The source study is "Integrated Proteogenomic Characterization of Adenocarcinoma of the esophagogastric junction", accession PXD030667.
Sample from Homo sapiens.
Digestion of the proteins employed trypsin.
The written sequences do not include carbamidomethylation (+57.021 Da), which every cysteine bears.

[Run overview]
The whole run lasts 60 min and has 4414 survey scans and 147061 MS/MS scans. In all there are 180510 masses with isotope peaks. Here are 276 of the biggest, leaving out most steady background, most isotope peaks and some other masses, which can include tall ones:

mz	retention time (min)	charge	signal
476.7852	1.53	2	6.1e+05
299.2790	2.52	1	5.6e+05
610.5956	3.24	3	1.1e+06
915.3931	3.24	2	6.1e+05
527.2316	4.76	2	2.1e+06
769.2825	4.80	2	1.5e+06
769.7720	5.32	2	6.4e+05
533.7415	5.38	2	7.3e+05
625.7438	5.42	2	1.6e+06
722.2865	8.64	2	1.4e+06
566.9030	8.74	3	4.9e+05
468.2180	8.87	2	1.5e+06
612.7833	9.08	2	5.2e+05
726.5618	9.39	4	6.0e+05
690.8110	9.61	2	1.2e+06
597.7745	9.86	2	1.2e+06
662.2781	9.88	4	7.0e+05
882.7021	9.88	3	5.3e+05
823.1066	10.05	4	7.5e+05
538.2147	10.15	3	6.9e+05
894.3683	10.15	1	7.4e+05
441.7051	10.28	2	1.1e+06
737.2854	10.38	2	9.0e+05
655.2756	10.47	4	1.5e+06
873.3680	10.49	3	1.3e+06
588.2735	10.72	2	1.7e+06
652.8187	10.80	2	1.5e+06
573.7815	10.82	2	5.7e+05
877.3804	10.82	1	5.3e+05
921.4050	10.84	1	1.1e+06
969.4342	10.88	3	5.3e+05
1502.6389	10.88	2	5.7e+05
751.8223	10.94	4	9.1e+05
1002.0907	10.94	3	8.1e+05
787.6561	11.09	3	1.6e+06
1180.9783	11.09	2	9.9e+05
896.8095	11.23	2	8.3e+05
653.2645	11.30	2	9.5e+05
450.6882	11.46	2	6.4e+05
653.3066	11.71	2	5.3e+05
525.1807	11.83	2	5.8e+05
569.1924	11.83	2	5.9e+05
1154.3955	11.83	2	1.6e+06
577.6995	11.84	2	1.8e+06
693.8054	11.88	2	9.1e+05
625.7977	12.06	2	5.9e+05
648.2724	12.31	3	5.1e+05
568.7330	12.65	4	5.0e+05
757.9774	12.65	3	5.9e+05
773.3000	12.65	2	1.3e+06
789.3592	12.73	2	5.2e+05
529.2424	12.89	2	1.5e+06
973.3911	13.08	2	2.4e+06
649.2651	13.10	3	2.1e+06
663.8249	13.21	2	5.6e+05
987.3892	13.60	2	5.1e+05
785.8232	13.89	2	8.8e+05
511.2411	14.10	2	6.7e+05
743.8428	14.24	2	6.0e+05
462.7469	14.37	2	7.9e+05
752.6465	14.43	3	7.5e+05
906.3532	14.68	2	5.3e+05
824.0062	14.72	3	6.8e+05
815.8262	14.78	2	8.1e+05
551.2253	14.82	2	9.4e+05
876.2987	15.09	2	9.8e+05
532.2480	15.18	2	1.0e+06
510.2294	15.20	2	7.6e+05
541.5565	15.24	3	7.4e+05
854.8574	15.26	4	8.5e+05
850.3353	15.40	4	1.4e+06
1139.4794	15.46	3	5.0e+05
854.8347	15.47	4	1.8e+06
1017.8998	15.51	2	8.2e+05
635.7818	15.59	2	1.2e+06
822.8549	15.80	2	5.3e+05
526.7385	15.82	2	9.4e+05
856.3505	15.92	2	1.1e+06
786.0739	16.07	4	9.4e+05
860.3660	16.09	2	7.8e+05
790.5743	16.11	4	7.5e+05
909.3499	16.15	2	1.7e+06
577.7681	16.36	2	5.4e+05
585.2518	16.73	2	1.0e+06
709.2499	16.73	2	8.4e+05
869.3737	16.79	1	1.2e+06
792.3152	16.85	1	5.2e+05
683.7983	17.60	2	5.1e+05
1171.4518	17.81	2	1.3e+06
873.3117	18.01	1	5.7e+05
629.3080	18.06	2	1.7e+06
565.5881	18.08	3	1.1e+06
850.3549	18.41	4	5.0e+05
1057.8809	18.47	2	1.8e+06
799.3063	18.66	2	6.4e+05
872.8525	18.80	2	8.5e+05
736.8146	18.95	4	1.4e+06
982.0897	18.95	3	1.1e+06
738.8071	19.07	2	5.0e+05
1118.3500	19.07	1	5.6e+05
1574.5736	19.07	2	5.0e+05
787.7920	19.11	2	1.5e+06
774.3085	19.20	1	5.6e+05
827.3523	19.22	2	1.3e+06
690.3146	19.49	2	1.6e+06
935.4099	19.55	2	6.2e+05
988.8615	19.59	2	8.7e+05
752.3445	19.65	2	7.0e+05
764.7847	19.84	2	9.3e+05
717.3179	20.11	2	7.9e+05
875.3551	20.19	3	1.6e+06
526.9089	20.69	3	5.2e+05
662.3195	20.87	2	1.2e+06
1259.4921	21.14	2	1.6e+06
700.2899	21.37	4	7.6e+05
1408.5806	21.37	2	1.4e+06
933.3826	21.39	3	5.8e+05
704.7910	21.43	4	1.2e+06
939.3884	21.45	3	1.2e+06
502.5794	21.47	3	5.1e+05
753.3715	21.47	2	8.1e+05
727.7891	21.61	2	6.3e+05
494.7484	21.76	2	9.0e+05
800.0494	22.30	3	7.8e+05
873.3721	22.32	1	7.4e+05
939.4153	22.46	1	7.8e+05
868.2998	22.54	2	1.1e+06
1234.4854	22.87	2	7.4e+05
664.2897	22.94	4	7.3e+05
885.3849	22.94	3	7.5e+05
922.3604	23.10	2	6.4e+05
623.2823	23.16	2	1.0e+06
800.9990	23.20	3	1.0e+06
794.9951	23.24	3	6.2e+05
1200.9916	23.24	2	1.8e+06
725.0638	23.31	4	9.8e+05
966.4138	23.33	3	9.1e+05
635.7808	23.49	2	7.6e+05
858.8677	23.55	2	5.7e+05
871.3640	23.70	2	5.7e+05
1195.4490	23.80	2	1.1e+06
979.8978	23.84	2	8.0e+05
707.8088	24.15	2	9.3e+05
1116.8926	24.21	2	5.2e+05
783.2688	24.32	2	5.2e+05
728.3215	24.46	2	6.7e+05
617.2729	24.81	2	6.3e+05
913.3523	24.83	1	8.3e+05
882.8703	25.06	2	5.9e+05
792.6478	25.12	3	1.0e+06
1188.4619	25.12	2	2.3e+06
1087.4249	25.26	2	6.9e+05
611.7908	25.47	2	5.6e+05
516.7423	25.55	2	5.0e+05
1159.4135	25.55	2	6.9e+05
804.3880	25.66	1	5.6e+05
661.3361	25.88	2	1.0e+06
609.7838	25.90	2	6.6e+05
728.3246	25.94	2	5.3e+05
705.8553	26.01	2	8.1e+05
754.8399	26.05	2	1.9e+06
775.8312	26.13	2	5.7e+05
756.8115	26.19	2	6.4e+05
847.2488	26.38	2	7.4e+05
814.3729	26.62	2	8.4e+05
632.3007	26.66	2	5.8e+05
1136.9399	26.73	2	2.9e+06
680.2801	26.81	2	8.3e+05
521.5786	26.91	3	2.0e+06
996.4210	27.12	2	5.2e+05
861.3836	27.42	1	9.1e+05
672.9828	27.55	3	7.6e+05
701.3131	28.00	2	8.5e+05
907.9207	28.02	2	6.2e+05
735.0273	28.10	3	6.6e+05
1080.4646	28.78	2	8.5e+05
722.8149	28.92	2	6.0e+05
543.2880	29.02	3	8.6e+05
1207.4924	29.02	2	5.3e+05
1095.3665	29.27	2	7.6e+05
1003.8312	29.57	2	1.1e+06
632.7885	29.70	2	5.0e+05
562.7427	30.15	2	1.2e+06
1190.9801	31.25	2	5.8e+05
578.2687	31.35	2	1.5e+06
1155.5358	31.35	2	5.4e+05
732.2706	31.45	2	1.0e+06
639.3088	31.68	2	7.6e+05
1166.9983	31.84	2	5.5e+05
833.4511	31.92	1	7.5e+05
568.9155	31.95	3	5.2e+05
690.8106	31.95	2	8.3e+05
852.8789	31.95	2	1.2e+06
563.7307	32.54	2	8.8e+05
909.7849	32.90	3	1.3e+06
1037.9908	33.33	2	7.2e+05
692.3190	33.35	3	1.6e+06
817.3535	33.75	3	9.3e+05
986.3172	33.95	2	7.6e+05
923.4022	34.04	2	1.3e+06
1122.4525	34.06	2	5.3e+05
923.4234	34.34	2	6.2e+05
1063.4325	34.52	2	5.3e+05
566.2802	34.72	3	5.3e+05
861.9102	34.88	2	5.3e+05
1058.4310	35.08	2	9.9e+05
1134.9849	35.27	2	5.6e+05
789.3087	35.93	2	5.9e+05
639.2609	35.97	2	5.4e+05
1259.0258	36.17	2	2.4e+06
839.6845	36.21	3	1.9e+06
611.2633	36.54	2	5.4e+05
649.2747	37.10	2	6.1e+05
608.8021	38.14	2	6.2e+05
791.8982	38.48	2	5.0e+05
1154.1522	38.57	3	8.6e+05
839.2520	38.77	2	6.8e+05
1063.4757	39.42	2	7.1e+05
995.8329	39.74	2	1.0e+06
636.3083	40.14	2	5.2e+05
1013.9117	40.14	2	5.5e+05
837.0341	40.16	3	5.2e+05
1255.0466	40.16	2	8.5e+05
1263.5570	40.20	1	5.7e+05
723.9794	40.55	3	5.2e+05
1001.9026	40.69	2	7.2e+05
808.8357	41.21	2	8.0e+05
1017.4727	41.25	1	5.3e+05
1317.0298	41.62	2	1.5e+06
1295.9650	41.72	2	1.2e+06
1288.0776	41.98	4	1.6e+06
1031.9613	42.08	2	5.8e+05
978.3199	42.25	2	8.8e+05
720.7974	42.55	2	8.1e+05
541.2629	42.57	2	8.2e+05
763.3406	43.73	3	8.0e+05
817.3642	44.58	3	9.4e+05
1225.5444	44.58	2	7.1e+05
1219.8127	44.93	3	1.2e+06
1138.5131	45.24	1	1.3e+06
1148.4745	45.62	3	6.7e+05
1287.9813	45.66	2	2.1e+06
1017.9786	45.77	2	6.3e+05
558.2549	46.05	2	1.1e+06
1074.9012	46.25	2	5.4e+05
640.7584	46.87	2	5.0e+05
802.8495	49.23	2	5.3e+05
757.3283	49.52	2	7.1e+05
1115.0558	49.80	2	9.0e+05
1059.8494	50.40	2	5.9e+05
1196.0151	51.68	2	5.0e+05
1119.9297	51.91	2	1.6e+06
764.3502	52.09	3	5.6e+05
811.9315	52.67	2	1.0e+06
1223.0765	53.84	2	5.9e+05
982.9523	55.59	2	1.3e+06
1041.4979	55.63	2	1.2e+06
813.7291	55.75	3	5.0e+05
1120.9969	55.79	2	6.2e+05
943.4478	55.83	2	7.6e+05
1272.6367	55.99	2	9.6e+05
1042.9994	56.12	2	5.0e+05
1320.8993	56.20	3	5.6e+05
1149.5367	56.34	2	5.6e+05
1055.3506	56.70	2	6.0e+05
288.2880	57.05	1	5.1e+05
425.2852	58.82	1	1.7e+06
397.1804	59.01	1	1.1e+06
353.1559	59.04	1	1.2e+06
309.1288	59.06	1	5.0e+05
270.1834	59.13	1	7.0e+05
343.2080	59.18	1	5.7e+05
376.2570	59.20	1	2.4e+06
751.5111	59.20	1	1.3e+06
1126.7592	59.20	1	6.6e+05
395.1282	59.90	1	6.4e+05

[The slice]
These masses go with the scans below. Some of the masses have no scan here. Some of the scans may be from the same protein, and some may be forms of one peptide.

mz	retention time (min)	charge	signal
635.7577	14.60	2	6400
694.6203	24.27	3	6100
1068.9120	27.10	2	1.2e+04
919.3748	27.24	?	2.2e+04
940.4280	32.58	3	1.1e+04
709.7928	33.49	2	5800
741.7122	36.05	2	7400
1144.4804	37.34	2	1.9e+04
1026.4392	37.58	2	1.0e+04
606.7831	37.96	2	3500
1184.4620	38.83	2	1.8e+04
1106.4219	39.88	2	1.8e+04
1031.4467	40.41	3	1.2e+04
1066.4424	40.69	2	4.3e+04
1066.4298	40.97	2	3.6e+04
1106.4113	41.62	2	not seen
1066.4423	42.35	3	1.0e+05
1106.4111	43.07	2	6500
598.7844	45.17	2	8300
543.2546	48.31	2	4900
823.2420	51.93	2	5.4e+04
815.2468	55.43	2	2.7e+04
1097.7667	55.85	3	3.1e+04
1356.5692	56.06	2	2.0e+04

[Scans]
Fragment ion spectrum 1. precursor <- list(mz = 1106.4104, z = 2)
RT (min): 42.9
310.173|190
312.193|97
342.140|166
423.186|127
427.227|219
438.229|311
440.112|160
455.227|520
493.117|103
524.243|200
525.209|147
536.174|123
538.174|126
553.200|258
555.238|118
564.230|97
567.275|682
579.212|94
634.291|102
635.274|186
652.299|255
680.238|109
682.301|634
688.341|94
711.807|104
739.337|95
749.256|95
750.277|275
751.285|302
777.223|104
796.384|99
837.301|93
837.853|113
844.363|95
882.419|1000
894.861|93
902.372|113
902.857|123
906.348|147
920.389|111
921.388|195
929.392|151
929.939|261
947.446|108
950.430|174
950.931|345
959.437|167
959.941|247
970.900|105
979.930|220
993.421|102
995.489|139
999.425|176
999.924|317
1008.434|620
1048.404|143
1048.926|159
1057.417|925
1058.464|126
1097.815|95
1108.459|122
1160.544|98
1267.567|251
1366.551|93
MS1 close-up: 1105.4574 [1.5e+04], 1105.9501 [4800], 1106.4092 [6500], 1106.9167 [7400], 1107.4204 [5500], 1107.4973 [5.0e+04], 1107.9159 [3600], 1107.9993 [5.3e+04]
Peptide candidates:
#1 TGS(ph)NIS(ph)GASS(ph)DISLDEQYK: possible
#2 T(ph)GSNIS(ph)GASS(ph)DISLDEQYK: unlikely
#3 TGS(ph)NIS(ph)GAS(ph)SDISLDEQYK: unlikely
#4 TGS(ph)NISGAS(ph)S(ph)DISLDEQYK: unlikely
The fragments leave the site open.
Peak labels, taking the likeliest candidate: y2 310.173, y3 438.229, y4 567.275, y5 682.301, y7 882.419, y8 995.489, b4 440.112, b5 553.200, b7 777.223, y15-H3PO4^2 837.853, b4-H3PO4 342.140, b5-H3PO4 455.227, b5-NH3 536.174, b8-H3PO4 750.277, b9-H3PO4 837.301, p-H3PO4^2 1057.417

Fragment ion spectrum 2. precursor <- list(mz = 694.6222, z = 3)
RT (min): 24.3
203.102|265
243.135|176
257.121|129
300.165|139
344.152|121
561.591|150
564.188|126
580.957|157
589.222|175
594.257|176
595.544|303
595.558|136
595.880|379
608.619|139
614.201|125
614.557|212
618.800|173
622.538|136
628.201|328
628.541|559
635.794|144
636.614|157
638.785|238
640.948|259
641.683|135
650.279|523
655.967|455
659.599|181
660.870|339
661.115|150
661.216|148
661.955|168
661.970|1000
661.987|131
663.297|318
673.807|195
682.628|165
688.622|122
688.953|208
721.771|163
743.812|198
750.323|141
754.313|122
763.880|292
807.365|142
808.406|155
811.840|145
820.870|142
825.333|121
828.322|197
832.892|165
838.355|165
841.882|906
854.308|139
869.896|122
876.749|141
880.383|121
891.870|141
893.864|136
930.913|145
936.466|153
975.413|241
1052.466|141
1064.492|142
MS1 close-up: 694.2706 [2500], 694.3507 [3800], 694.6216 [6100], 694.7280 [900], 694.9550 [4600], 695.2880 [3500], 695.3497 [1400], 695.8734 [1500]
Peptide candidates:
#1 LWQGHHATESEHSLS(ph)PAD: unlikely
#2 LWQGHHATESEHS(ph)LSPAD: unlikely
The fragments leave the site open.
Peak labels, taking the likeliest candidate: y16^2 891.870, b2 300.165, b11^2 638.785, b14^2 807.365, y13-H2O^2 721.771, y14-H3PO4^2 750.323, b15-H3PO4^2 841.882, p-H3PO4^3 661.970, p-H2O^3 688.622, p-NH3^3 688.953

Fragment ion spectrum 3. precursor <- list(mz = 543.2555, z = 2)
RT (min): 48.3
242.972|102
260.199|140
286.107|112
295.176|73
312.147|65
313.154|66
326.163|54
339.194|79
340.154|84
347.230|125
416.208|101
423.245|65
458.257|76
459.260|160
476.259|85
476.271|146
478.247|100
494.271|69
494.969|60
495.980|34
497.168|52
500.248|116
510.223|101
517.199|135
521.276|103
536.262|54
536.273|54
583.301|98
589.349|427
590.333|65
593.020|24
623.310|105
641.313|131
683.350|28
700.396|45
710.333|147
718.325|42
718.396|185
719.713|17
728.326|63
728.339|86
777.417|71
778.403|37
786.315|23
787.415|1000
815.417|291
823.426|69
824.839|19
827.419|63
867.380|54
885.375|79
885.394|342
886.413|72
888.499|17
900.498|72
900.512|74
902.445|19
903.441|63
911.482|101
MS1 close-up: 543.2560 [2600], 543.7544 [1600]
Peptide candidates:
#1 SLS(ph)ELESLK: confident
Peak labels: y2 260.199, y3 347.230, y4 476.271, y5 589.349, y5^2 295.176, y6 718.396, y7 885.394, b4 497.168, y4-H2O 458.257, y6-H2O 700.396, y7-H3PO4 787.415, y7-H2O 867.380, y8-H3PO4 900.498, b6-H3PO4 641.313, b7-H3PO4 728.339, p-H3PO4^2 494.271

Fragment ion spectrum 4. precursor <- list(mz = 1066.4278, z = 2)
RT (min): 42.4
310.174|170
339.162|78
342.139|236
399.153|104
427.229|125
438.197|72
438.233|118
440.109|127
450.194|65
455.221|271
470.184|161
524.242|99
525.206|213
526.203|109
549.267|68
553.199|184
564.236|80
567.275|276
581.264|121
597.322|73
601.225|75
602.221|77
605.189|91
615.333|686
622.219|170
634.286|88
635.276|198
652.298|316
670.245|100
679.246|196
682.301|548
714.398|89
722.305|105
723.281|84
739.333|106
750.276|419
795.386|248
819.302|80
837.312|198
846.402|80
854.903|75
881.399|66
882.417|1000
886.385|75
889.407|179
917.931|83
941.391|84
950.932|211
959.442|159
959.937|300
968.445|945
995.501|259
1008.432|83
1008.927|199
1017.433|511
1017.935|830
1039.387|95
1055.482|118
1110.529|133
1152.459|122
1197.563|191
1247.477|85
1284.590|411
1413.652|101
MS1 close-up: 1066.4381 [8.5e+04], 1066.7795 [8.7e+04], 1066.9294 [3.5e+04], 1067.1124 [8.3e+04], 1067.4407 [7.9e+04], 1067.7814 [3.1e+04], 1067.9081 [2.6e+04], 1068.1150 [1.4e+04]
Peptide candidates:
#1 TGS(ph)NIS(ph)GASSDISLDEQYK: likely
#2 T(ph)GSNIS(ph)GASSDISLDEQYK: unlikely
The fragments leave the site open.
Peak labels, taking the likeliest candidate: y2 310.174, y3 438.233, y4 567.275, y5 682.301, y6 795.386, y7 882.417, y8 995.501, y9 1110.529, y10 1197.563, y11 1284.590, b5 553.199, y4-H2O 549.267, y11-NH3^2 634.286, y16-H3PO4^2 854.903, b4-H3PO4 342.139, b5-H3PO4 455.221, b6-H3PO4 622.219, b7-H3PO4 679.246, b8-H3PO4 750.276, b9-H3PO4 837.312, b12-H3PO4 1152.459, a5 525.206, p-H3PO4^2 1017.433, p-H3PO4^2 isotope 1017.935

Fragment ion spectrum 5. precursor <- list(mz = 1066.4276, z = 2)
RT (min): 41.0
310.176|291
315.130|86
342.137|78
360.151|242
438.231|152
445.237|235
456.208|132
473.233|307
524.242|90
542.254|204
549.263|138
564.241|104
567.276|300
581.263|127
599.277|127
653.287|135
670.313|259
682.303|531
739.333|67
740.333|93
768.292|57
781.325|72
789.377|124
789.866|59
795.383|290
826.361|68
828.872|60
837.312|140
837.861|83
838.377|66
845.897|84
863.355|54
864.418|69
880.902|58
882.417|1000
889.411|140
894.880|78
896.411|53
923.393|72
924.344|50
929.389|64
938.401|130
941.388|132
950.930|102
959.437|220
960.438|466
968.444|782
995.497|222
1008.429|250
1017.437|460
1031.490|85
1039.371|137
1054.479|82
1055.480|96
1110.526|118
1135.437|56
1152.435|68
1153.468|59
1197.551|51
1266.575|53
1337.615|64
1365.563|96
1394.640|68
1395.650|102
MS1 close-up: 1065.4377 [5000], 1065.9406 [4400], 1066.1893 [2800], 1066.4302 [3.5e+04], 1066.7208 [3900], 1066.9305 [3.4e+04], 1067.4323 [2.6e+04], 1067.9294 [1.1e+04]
Peptide candidates:
#1 TGSNIS(ph)GAS(ph)SDISLDEQYK: likely
#2 TGSNIS(ph)GASS(ph)DISLDEQYK: unlikely
The fragments leave the site open.
Peak labels, taking the likeliest candidate: y2 310.176, y3 438.231, y4 567.276, y5 682.303, y6 795.383, y7 882.417, y8 995.497, y9 1110.526, y10 1197.551, y10^2 599.277, b4 360.151, b5 473.233, b8 768.292, y4-H2O 549.263, y7-H2O 864.418, y11-H3PO4 1266.575, y12-H3PO4 1337.615, y13-H3PO4 1394.640, y14-H3PO4^2 781.325, y15-H3PO4^2 837.861, y16-H3PO4^2 894.880, y17-H3PO4^2 938.401, b4-H2O 342.137, b5-NH3 456.208, b6-H3PO4 542.254, b8-H3PO4 670.313, b9-H3PO4 837.312, b10-H3PO4 924.344, b11-H3PO4 1039.371, b12-H3PO4 1152.435, a5 445.237, p-H3PO4^2 1017.437, y13-H3PO4 isotope 1395.650

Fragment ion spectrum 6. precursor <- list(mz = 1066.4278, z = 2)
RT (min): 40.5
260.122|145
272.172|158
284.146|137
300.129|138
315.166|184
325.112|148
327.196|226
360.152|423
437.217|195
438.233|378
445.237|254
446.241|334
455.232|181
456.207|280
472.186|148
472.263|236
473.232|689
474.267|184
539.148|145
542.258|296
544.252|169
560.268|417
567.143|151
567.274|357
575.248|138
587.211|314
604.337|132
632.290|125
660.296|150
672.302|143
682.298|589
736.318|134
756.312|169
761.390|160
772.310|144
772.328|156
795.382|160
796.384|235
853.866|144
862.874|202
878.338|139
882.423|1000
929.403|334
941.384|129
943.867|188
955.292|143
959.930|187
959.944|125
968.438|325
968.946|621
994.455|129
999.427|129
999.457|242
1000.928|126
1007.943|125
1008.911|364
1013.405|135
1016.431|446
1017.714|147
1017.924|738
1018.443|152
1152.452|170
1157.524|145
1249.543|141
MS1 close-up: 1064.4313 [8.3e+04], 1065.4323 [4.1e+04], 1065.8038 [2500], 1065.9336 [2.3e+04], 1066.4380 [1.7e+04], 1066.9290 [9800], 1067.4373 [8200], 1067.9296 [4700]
Peptide candidates:
#1 TGSNIS(ph)GASS(ph)DISLDEQYK: possible
#2 TGSNIS(ph)GAS(ph)SDISLDEQYK: unlikely
#3 TGSNISGAS(ph)S(ph)DISLDEQYK: unlikely
The fragments leave the site open.
Peak labels, taking the likeliest candidate: y3 438.233, y4 567.274, y5 682.298, y6 795.382, y7 882.423, y16^2 943.867, b4 360.152, b5 473.232, y15-NH3^2 878.338, b5-NH3 456.207, b6-H3PO4 542.258, b12-H3PO4 1152.452, a5 445.237, int SNI 315.166

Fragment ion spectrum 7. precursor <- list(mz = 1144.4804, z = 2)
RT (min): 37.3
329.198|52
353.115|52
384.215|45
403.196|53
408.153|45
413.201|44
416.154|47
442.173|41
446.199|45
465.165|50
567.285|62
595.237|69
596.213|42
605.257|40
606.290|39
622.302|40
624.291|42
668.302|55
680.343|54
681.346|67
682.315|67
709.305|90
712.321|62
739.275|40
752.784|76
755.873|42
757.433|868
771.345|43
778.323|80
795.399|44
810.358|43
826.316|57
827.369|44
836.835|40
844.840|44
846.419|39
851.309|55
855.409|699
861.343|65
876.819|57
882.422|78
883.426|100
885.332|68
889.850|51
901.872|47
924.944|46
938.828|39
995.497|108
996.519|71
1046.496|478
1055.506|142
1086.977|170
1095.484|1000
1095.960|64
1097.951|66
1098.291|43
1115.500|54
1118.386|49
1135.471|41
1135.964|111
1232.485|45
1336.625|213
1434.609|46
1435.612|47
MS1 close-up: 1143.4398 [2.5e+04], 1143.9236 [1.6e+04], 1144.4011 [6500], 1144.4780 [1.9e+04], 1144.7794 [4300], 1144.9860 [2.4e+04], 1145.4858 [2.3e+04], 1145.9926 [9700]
Peptide candidates:
#1 RTGS(ph)NISGASS(ph)DISLDEQYK: unlikely
#2 RTGS(ph)NISGAS(ph)SDISLDEQYK: unlikely
#3 RTGS(ph)NIS(ph)GASSDISLDEQYK: unlikely
#4 RT(ph)GSNISGASS(ph)DISLDEQYK: unlikely
The fragments leave the site open.
Peak labels, taking the likeliest candidate: y4 567.285, y5 682.315, y6 795.399, y7 882.422, y8 995.497, y12 1435.612, b5 596.213, b6 709.305, b16^2 861.343, b7-H2O 778.323, p-H3PO4^2 1095.484, p-H2O^2 1135.471, p-NH3^2 1135.964

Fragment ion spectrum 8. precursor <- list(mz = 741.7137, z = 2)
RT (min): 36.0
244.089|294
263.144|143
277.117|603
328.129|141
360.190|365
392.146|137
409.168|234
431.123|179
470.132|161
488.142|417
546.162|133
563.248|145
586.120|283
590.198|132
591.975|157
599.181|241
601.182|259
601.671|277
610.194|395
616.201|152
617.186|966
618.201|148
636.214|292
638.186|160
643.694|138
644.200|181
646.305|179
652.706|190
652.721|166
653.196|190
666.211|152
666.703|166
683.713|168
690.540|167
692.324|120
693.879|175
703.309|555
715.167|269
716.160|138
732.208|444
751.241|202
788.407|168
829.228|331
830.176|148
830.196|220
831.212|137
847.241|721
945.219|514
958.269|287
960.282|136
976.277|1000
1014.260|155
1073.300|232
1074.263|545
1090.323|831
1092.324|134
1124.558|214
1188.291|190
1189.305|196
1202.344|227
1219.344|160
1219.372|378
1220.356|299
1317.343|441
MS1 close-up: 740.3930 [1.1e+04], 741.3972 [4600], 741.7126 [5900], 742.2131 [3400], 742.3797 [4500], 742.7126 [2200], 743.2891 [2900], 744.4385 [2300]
Peptide candidates:
#1 GDMS(ph)DEDDENEF: confident
Peak labels: y3 409.168, b5 586.120, b6 715.167, b7 830.196, b8 945.219, b9 1074.263, b10 1188.291, b11 1317.343, y2-H2O 277.117, y3-NH3 392.146, y5-NH3 636.214, y6-NH3 751.241, b5-H3PO4 488.142, b6-H3PO4 617.186, b7-H3PO4 732.208, b8-H3PO4 847.241, b9-H3PO4 976.277, b10-H3PO4 1090.323, b11-H3PO4 1219.372, b10 isotope 1189.305

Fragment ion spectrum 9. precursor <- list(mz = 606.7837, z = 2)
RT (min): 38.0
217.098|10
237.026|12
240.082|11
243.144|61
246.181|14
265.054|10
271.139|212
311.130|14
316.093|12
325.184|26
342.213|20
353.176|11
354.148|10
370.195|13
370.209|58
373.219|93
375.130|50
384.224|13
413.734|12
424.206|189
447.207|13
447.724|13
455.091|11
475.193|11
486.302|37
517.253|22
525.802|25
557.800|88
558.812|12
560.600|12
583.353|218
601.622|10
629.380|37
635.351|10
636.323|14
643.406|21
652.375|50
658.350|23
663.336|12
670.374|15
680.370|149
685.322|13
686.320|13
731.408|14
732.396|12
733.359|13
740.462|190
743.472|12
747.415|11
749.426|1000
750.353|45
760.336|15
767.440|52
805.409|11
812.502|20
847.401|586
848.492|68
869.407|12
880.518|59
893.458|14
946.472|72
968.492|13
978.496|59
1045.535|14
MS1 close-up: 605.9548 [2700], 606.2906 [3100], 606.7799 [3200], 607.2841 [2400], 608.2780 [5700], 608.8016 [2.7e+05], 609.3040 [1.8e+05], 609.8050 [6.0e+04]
Peptide candidates:
#1 SM(ox)S(ph)APGNLLVK: probable
Peak labels: y2 246.181, y6 643.406, y7 740.462, y9 978.496, y9-H3PO4 880.518, b4-H3PO4 375.130, b4-H2O 455.091, b9-H3PO4 869.407, b10-H3PO4 968.492, p-H3PO4^2 557.800

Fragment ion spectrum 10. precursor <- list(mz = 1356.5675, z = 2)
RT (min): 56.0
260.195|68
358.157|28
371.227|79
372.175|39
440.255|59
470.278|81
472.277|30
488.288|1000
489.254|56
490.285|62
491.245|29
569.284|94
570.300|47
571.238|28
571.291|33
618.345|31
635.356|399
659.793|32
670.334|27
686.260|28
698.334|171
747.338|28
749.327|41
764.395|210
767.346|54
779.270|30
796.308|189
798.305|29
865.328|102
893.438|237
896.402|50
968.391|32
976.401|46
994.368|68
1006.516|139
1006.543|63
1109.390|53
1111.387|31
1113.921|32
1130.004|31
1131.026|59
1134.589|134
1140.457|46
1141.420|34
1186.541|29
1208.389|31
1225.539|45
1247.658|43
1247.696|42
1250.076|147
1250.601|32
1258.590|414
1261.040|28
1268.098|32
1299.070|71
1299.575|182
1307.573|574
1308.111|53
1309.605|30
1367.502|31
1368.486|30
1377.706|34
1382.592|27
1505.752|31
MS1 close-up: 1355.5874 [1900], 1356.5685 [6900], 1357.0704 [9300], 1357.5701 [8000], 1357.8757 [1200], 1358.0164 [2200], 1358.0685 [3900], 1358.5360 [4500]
Peptide candidates:
#1 KELS(ph)EES(ph)EDEELQLEEFPMLK: confident
Peak labels: y2 260.195, y4 488.288, y5 635.356, y6 764.395, y7 893.438, y8 1006.516, y9 1134.589, y10 1247.658, y12 1505.752, b3 371.227, b6 796.308, y4-H2O 470.278, b4-H3PO4 440.255, b5-H3PO4 569.284, b6-H3PO4 698.334, b6-NH3 779.270, b7-H3PO4 865.328, b8-H3PO4 994.368, b9-H3PO4 1109.390, b11-H3PO4 1367.502, p-H3PO4^2 1307.573, int EEL 372.175

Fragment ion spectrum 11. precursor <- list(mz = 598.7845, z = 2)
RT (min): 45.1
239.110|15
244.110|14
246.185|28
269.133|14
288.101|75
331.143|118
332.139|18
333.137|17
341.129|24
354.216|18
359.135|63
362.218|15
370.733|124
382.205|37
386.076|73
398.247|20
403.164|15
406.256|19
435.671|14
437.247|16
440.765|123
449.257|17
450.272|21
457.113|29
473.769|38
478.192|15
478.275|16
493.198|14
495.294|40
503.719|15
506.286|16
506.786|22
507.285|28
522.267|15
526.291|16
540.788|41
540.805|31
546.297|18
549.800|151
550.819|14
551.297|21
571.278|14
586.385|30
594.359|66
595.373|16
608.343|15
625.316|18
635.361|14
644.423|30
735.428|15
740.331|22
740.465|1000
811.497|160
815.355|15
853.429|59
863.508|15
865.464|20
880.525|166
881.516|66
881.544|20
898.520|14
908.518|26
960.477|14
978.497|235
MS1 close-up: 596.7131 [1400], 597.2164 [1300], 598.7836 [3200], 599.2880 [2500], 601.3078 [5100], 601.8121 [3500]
Against scan 9, the neutral mass is about 16.00 Da lighter. Recurring here: that scan's y2, y7 and y9.
Peptide candidates:
#1 SMS(ph)APGNLLVK: confident
Peak labels: y2 246.185, y5 586.385, y7 740.465, y7^2 370.733, y8 811.497, y8^2 406.256, y9 978.497, b3 386.076, b4 457.113, y7-NH3^2 362.218, y9-H3PO4 880.525, y9-H2O 960.477, y9-H3PO4^2 440.765, y10-H3PO4^2 506.286, b3-H3PO4 288.101, b4-H3PO4 359.135, b8-H3PO4 740.331, b9-H3PO4 853.429, p-H3PO4^2 549.800, int PGNL 382.205, int PGNLLV 594.359

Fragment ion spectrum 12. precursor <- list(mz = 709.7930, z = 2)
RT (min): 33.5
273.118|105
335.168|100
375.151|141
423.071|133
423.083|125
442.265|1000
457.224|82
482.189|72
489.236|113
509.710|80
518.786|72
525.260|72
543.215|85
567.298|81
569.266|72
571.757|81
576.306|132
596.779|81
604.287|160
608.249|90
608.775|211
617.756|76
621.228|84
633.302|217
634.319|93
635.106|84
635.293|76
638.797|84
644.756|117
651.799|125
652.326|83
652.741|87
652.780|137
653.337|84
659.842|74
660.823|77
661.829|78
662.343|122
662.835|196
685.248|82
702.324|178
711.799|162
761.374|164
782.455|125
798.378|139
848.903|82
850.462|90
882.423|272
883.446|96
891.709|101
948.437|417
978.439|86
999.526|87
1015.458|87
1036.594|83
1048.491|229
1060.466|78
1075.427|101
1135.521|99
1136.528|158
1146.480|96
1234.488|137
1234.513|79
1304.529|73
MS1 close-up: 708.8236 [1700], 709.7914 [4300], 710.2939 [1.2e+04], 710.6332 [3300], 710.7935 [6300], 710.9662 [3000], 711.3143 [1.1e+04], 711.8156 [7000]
Peptide candidates:
#1 NASAS(ph)FQELEDK: confident
Peak labels: y5 633.302, y6 761.374, y8 1075.427, y9 1146.480, y11 1304.529, y11^2 652.780, b3 273.118, y8-H3PO4^2 489.236, y9-H3PO4 1048.491, y10-H3PO4 1135.521, y10-H2O^2 608.249

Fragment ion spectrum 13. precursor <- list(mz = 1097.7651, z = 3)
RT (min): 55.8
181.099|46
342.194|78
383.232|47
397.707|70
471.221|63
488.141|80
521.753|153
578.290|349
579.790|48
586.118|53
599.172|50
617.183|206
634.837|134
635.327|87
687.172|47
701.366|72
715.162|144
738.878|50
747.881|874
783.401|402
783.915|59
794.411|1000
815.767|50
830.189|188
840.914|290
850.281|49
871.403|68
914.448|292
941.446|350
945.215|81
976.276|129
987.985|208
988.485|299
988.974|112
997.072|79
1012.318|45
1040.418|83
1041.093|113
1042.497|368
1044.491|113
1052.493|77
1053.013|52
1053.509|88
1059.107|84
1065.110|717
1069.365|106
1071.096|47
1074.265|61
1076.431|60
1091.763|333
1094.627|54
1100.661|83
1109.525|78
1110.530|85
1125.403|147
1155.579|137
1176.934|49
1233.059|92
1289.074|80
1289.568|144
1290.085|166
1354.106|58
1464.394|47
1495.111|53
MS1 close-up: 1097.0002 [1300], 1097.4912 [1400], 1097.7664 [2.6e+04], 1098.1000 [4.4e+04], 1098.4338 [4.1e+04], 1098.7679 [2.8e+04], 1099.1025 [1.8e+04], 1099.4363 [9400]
Against scan 8, the neutral mass is about 1808.86 Da heavier. Shared peaks include scan 8's b5, b6, b7, b8 and b9.
Peptide candidates:
#1 GDMS(ph)DEDDENEFFDAPEIITM(ox)PENLGHK: confident
Peak labels: y7 794.411, y7^2 397.707, y8 941.446, y8^2 471.221, y9 1042.497, y9^2 521.753, y10 1155.579, y10^2 578.290, y11^2 634.837, y13^2 747.881, y14^2 783.401, y15^2 840.914, y16^2 914.448, y17^2 987.985, y18^2 1052.493, y19^2 1109.525, y22^2 1289.074, y26^3 1040.418, b5 586.118, b6 715.162, b7 830.189, b8 945.215, b9 1074.265, b12 1464.394, y13-H2O^2 738.878, b5-H3PO4 488.141, b6-H3PO4 617.183, b9-H3PO4 976.276, a6 687.172, p-H3PO4^3 1065.110, p-CH4SO^3 1076.431, p-H2O^3 1091.763, y17^2 isotope 988.485, y22^2 isotope 1289.568

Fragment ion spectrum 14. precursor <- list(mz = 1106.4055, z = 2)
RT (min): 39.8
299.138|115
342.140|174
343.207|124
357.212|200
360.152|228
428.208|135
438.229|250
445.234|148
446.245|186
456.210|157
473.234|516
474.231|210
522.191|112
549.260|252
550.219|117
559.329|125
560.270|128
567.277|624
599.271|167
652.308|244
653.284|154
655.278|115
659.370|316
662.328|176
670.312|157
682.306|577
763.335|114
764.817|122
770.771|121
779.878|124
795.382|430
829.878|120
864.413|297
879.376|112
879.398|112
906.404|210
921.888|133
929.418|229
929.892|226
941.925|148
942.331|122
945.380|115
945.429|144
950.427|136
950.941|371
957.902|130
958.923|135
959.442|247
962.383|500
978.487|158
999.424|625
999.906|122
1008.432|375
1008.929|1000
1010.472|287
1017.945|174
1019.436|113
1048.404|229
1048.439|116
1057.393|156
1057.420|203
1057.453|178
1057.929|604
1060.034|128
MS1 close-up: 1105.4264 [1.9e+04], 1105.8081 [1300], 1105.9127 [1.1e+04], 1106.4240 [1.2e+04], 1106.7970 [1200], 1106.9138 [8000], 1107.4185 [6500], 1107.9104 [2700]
Peptide candidates:
#1 TGSNISGAS(ph)S(ph)DIS(ph)LDEQYK: possible
#2 TGSNIS(ph)GASS(ph)DIS(ph)LDEQYK: unlikely
#3 TGSNIS(ph)GAS(ph)SDIS(ph)LDEQYK: unlikely
The fragments leave the site open.
Peak labels, taking the likeliest candidate: y3 438.229, y4 567.277, y5 682.306, y6 795.382, y7 962.383, b4 360.152, b5 473.234, b6 560.270, y4-H2O 549.260, y7-H3PO4 864.413, y8-H2O 1057.453, b4-H2O 342.140, b5-NH3 456.210, b7-H2O 599.271, b8-H2O 670.312, p-H3PO4^2 1057.420

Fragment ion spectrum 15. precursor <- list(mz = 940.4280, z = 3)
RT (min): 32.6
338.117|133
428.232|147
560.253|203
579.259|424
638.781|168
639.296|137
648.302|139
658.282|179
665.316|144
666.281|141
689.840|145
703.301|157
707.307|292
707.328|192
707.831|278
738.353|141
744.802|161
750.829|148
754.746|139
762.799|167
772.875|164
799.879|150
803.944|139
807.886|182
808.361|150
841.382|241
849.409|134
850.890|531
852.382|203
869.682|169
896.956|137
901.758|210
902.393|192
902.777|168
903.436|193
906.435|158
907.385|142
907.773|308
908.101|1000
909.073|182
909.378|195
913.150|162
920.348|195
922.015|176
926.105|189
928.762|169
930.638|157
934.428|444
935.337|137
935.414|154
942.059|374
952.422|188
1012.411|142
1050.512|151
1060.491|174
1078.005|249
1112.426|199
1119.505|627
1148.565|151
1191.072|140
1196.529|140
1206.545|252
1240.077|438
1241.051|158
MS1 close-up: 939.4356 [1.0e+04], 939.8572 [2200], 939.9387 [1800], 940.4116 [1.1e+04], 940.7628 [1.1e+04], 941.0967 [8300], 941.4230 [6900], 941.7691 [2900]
Peptide candidates:
#1 LWQGHHATESEHSLSPADLGSPAS(ph)PK: likely
#2 LWQGHHATESEHSLSPADLGS(ph)PASPK: unlikely
The fragments leave the site open.
Peak labels, taking the likeliest candidate: y5 579.259, y6 666.281, y11 1119.505, y11^2 560.253, y12 1206.545, y23^2 1196.529, b3 428.232, b9 1060.491, b11^2 638.781, b12^2 707.328, b13^2 750.829, b15^2 850.890, y21-H3PO4^2 1050.512, p-H3PO4^3 907.773, p-H2O^3 934.428, b12^2 isotope 707.831

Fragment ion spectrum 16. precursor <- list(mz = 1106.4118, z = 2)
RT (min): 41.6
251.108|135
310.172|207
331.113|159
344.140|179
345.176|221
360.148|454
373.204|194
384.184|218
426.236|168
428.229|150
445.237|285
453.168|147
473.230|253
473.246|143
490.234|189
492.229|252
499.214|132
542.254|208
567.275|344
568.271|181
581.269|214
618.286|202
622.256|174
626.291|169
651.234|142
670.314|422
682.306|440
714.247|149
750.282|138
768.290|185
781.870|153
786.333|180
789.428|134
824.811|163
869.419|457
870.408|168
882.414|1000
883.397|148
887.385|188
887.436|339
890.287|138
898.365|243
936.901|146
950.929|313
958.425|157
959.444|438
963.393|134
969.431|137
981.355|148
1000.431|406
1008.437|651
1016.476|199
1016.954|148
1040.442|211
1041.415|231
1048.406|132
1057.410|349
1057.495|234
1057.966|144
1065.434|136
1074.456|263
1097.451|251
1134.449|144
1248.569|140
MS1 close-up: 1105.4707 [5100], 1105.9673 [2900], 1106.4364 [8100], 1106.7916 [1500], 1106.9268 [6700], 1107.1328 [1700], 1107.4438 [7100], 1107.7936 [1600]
Peptide candidates:
#1 TGSNIS(ph)GAS(ph)S(ph)DISLDEQYK: probable
Peak labels: y2 310.172, y4 567.275, y5 682.306, y7 882.414, b4 360.148, b5 473.230, b8 768.290, y11-NH3^2 714.247, b6-H3PO4 542.254, b8-H3PO4 670.314, b8-H2O 750.282, a5 445.237, p-H3PO4^2 1057.410

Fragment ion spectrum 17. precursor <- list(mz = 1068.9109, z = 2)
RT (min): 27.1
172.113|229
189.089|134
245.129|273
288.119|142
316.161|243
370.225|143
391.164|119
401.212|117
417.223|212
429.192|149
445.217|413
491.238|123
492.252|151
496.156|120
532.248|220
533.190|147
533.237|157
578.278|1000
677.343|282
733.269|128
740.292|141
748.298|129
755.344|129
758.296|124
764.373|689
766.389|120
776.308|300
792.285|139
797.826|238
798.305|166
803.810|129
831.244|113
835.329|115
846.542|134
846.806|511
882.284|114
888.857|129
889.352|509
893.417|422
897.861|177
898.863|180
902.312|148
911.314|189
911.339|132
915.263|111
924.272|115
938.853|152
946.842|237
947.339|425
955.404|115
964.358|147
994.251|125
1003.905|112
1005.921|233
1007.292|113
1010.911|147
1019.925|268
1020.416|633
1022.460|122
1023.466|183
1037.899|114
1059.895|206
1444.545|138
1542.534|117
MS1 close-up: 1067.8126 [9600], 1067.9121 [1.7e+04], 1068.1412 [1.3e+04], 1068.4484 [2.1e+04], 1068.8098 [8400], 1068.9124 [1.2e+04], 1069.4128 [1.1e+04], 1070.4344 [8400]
Peptide candidates:
#1 MLAESDES(ph)GDEESVSQTDK: probable
Peak labels: y4 491.238, y5 578.278, y6 677.343, y7 764.373, y8 893.417, y9 1022.460, y15^2 846.806, y16^2 911.339, y17^2 946.842, b2 245.129, b3 316.161, b4 445.217, b5 532.248, b7 776.308, y15-H3PO4^2 797.826, y16-H2O^2 902.312, y17-H3PO4^2 897.861, b7-H2O 758.296, p-H3PO4^2 1019.925, p-H2O^2 1059.895, int AES 288.119, y17^2 isotope 947.339

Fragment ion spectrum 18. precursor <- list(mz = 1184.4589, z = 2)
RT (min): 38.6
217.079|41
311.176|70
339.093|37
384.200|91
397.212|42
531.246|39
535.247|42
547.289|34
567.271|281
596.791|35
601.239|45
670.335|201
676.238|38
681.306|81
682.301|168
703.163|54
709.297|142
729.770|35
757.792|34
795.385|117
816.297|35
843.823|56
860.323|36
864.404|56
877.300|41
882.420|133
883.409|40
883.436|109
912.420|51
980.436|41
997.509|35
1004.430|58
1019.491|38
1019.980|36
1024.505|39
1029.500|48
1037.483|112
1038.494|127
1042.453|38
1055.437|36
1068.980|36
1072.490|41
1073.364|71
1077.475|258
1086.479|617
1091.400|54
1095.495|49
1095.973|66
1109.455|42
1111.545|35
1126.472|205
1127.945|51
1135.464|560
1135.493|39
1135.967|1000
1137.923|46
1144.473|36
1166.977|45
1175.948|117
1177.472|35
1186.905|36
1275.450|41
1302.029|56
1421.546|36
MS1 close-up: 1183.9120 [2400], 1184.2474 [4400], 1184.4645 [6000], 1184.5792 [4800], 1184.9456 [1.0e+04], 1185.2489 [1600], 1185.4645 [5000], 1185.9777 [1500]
Peptide candidates:
#1 RTGS(ph)NISGAS(ph)S(ph)DISLDEQYK: unlikely
#2 RTGS(ph)NIS(ph)GAS(ph)SDISLDEQYK: unlikely
#3 RTGS(ph)NIS(ph)GASS(ph)DISLDEQYK: unlikely
The fragments leave the site open.
Peak labels, taking the likeliest candidate: y4 567.271, y5 682.301, y6 795.385, y7 882.420, b6 709.297, b10 1091.400, b15^2 843.823, y7-H2O 864.404, b4-H3PO4 384.200, b10-H2O 1073.364, b12-H3PO4 1275.450, a6 681.306, p-H3PO4^2 1135.464, p-NH3^2 1175.948, p-H3PO4^2 isotope 1135.967

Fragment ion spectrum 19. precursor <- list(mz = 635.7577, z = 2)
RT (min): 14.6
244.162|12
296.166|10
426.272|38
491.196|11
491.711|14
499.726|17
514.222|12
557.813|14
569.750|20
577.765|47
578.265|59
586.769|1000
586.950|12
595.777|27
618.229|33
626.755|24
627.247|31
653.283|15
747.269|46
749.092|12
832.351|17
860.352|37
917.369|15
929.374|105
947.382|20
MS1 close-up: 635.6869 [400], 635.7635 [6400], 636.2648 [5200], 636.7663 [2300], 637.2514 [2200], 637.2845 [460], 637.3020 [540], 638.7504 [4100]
Peptide candidates:
#1 CGERDELS(ph)PK: probable
Peak labels: y2 244.162, y5 653.283, b5 618.229, b6 747.269, b7 860.352, y4-H3PO4 426.272, b8-H3PO4 929.374, p-H3PO4^2 586.769, p-H2O^2 626.755, p-NH3^2 627.247

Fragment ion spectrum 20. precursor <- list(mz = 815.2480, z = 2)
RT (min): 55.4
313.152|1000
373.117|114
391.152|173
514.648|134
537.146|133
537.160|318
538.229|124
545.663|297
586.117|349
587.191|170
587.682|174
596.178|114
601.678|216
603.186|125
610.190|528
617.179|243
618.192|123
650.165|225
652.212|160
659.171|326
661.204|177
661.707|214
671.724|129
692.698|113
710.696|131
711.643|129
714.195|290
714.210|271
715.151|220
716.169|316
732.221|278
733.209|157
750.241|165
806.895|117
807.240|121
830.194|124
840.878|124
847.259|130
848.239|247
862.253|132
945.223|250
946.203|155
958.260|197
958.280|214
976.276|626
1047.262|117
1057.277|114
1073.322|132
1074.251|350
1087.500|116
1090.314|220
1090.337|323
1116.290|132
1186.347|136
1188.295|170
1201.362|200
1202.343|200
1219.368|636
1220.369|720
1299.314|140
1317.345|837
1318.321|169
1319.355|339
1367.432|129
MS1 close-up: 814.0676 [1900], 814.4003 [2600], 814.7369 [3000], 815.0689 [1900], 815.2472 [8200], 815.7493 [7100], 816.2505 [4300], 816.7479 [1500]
Against scan 8, the neutral mass is about 147.07 Da heavier. Recurring here: scan 8's b5, b6, b7, b8, b9, b10 and b11.
Peptide candidates:
#1 GDMS(ph)DEDDENEFF: confident
Peak labels: y2 313.152, b5 586.117, b6 715.151, b7 830.194, b8 945.223, b9 1074.251, b10 1188.295, b11 1317.345, y4-H2O 538.229, b4-H3PO4 373.117, b6-H3PO4 617.179, b7-H3PO4 732.221, b9-H3PO4 976.276, b10-H3PO4 1090.337, b11-H3PO4 1219.368, b11-H2O 1299.314, b11-H3PO4 isotope 1220.369

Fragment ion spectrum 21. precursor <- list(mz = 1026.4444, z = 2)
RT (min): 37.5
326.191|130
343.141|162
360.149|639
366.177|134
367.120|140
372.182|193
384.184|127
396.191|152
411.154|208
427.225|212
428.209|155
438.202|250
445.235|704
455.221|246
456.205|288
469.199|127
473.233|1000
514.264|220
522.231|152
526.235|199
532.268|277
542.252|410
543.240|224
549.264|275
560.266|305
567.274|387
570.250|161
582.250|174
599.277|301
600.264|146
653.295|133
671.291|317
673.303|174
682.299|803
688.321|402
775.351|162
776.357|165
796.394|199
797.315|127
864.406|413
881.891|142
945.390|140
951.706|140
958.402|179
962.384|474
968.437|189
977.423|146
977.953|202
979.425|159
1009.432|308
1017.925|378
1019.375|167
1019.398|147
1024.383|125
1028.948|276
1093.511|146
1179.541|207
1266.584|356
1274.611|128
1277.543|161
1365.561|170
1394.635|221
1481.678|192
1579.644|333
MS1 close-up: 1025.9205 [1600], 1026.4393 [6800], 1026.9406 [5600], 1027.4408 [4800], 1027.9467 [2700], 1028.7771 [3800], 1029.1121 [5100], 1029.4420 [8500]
Compared with scan 16, this peptide measures about 159.93 Da lighter. Recurring here: scan 16's b4, b5, y4 and y5.
Peptide candidates:
#1 TGSNISGASSDIS(ph)LDEQYK: confident
Peak labels: y4 567.274, y5 682.299, y7 962.384, y14 1579.644, b4 360.149, b5 473.233, b6 560.266, b8 688.321, b9 775.351, b11 977.423, y4-H2O 549.264, y7-H3PO4 864.406, y10-H3PO4 1179.541, y11-H3PO4 1266.584, y13-H3PO4 1394.635, y14-H3PO4 1481.678, b5-H2O 455.221, b5-NH3 456.205, b6-H2O 542.252, b6-NH3 543.240, b7-H2O 599.277, b7-NH3 600.264, b8-NH3 671.291, a5 445.235, a6 532.268, p-NH3^2 1017.925

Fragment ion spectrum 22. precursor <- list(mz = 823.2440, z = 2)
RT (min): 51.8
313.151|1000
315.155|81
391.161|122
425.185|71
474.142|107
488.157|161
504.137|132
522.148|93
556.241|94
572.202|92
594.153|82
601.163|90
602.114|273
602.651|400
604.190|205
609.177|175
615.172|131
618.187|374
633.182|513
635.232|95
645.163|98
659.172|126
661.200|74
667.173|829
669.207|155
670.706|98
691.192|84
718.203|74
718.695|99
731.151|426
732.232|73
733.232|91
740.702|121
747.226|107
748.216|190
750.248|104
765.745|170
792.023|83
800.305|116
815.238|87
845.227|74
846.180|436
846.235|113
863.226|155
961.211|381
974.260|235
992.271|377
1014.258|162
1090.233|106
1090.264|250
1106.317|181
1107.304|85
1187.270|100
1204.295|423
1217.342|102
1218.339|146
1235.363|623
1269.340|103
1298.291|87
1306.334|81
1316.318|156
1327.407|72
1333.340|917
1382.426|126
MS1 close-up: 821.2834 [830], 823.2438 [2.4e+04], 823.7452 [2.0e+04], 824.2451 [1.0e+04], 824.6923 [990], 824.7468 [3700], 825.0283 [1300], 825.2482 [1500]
Against scan 20, the neutral mass is about 15.99 Da heavier. Shared peaks include scan 20's y2. Moved by the same mass: scan 20's b5 to 602.114, b6 to 731.151, b7 to 846.180, b8 to 961.211, b9 to 1090.264.
Peptide candidates:
#1 GDM(ox)S(ph)DEDDENEFF: confident
Peak labels: y2 313.151, y4 556.241, y6 800.305, b5 602.114, b6 731.151, b7 846.180, b8 961.211, b9 1090.264, b10 1204.295, b11 1333.340, b5-H3PO4 504.137, b6-H3PO4 633.182, b7-H3PO4 748.216, b8-H3PO4 863.226, b9-H3PO4 992.271, b10-H3PO4 1106.317, b10-NH3 1187.270, b11-H3PO4 1235.363, b11-CH4SO 1269.340, b11-NH3 1316.318, b12-H3PO4 1382.426, int NEF 391.161, int DDEN 474.142

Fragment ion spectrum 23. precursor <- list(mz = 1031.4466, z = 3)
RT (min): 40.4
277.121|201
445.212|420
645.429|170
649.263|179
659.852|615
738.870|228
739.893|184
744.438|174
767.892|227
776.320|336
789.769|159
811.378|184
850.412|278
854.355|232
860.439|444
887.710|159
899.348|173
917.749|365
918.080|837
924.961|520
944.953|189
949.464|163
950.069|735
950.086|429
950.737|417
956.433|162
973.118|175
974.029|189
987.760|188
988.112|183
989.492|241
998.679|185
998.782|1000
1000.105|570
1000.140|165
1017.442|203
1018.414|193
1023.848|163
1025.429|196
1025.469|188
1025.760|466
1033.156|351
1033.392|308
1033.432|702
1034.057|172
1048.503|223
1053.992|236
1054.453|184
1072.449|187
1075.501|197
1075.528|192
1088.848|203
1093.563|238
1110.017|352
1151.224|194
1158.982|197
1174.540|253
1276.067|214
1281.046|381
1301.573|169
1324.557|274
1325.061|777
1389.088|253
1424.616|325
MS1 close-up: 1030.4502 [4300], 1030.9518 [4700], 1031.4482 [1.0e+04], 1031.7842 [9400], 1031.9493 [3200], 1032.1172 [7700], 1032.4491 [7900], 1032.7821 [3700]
Against scan 17, this peptide measures about 955.51 Da heavier. Shared peaks include scan 17's b4 and b7. Moved by the same mass, divided by the ion's charge: scan 17's y15^2 to 1324.557 (y23^2 here), y16^2 to 1389.088 (y24^2 here), y17^2 to 1424.616 (y25^2 here).
Peptide candidates:
#1 MLAESDES(ph)GDEESVSQTDKTELQNTLR: probable
Peak labels: y6 744.438, y11^2 659.852, y15^2 860.439, y16^2 924.961, y17^2 989.492, y19^2 1075.501, y22^2 1281.046, y23^2 1324.557, y24^2 1389.088, y25^2 1424.616, y25^3 950.069, b4 445.212, b7 776.320, y20-H3PO4^2 1110.017, y21-H3PO4^2 1174.540, p-H3PO4^3 998.782, p-H2O^3 1025.429, p-NH3^3 1025.760, y23^2 isotope 1325.061

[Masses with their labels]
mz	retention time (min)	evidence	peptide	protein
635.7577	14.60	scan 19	CGERDELS(ph)PK	NAB1
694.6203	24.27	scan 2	LWQGHHATESEHSLS(ph)PAD (only a guess)	NAB1, if the peptide is right
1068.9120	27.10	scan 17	MLAESDES(ph)GDEESVSQTDK	OSBP
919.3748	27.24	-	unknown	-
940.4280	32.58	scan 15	LWQGHHATESEHSLSPADLGSPAS(ph)PK (site uncertain)	NAB1
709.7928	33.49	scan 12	NASAS(ph)FQELEDK	DNAJC2
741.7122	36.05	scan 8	GDMS(ph)DEDDENEF	OSBP
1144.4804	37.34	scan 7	RTGS(ph)NISGASS(ph)DISLDEQYK (only a guess)	OSBP, if the peptide is right
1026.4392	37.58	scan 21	TGSNISGASSDIS(ph)LDEQYK	OSBP
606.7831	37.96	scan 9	SM(ox)S(ph)APGNLLVK	CAMKK1
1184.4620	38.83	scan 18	RTGS(ph)NISGAS(ph)S(ph)DISLDEQYK (only a guess)	OSBP, if the peptide is right
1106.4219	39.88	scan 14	TGSNISGAS(ph)S(ph)DIS(ph)LDEQYK (site uncertain)	OSBP
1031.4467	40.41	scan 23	MLAESDES(ph)GDEESVSQTDKTELQNTLR	OSBP
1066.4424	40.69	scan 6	TGSNIS(ph)GASS(ph)DISLDEQYK (site uncertain)	OSBP
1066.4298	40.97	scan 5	TGSNIS(ph)GAS(ph)SDISLDEQYK (site uncertain)	OSBP
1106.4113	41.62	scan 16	TGSNIS(ph)GAS(ph)S(ph)DISLDEQYK	OSBP
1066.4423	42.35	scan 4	TGS(ph)NIS(ph)GASSDISLDEQYK (site uncertain)	OSBP
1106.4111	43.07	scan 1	TGS(ph)NIS(ph)GASS(ph)DISLDEQYK (site uncertain)	OSBP
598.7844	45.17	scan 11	SMS(ph)APGNLLVK	CAMKK1
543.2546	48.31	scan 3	SLS(ph)ELESLK	OSBP
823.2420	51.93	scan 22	GDM(ox)S(ph)DEDDENEFF	OSBP
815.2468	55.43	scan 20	GDMS(ph)DEDDENEFF	OSBP
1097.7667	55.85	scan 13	GDMS(ph)DEDDENEFFDAPEIITM(ox)PENLGHK	OSBP
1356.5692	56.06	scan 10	KELS(ph)EES(ph)EDEELQLEEFPMLK	DNAJC2

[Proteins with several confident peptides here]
- Scans 1, 3, 4, 5, 6, 8, 13, 14, 16, 17, 20, 21, 22 and 23: 7 peptides of Oxysterol-binding protein 1 (OSBP, P22059). These scans cover residues 186-212, 238-246, 348-375 and 377-395 of its 807 residues. Scans 7 and 18 may belong here too.
- Scans 10 and 12: 2 peptides of DnaJ homolog subfamily C member 2 (DNAJC2, Q99543). These scans cover residues 45-77 of its 621 residues.
- Scans 15 and 19: 2 peptides of NGFI-A-binding protein 1 (NAB1, Q13506). These scans cover residues 160-185 and 321-330 of its 487 residues. Scan 2 may belong here too.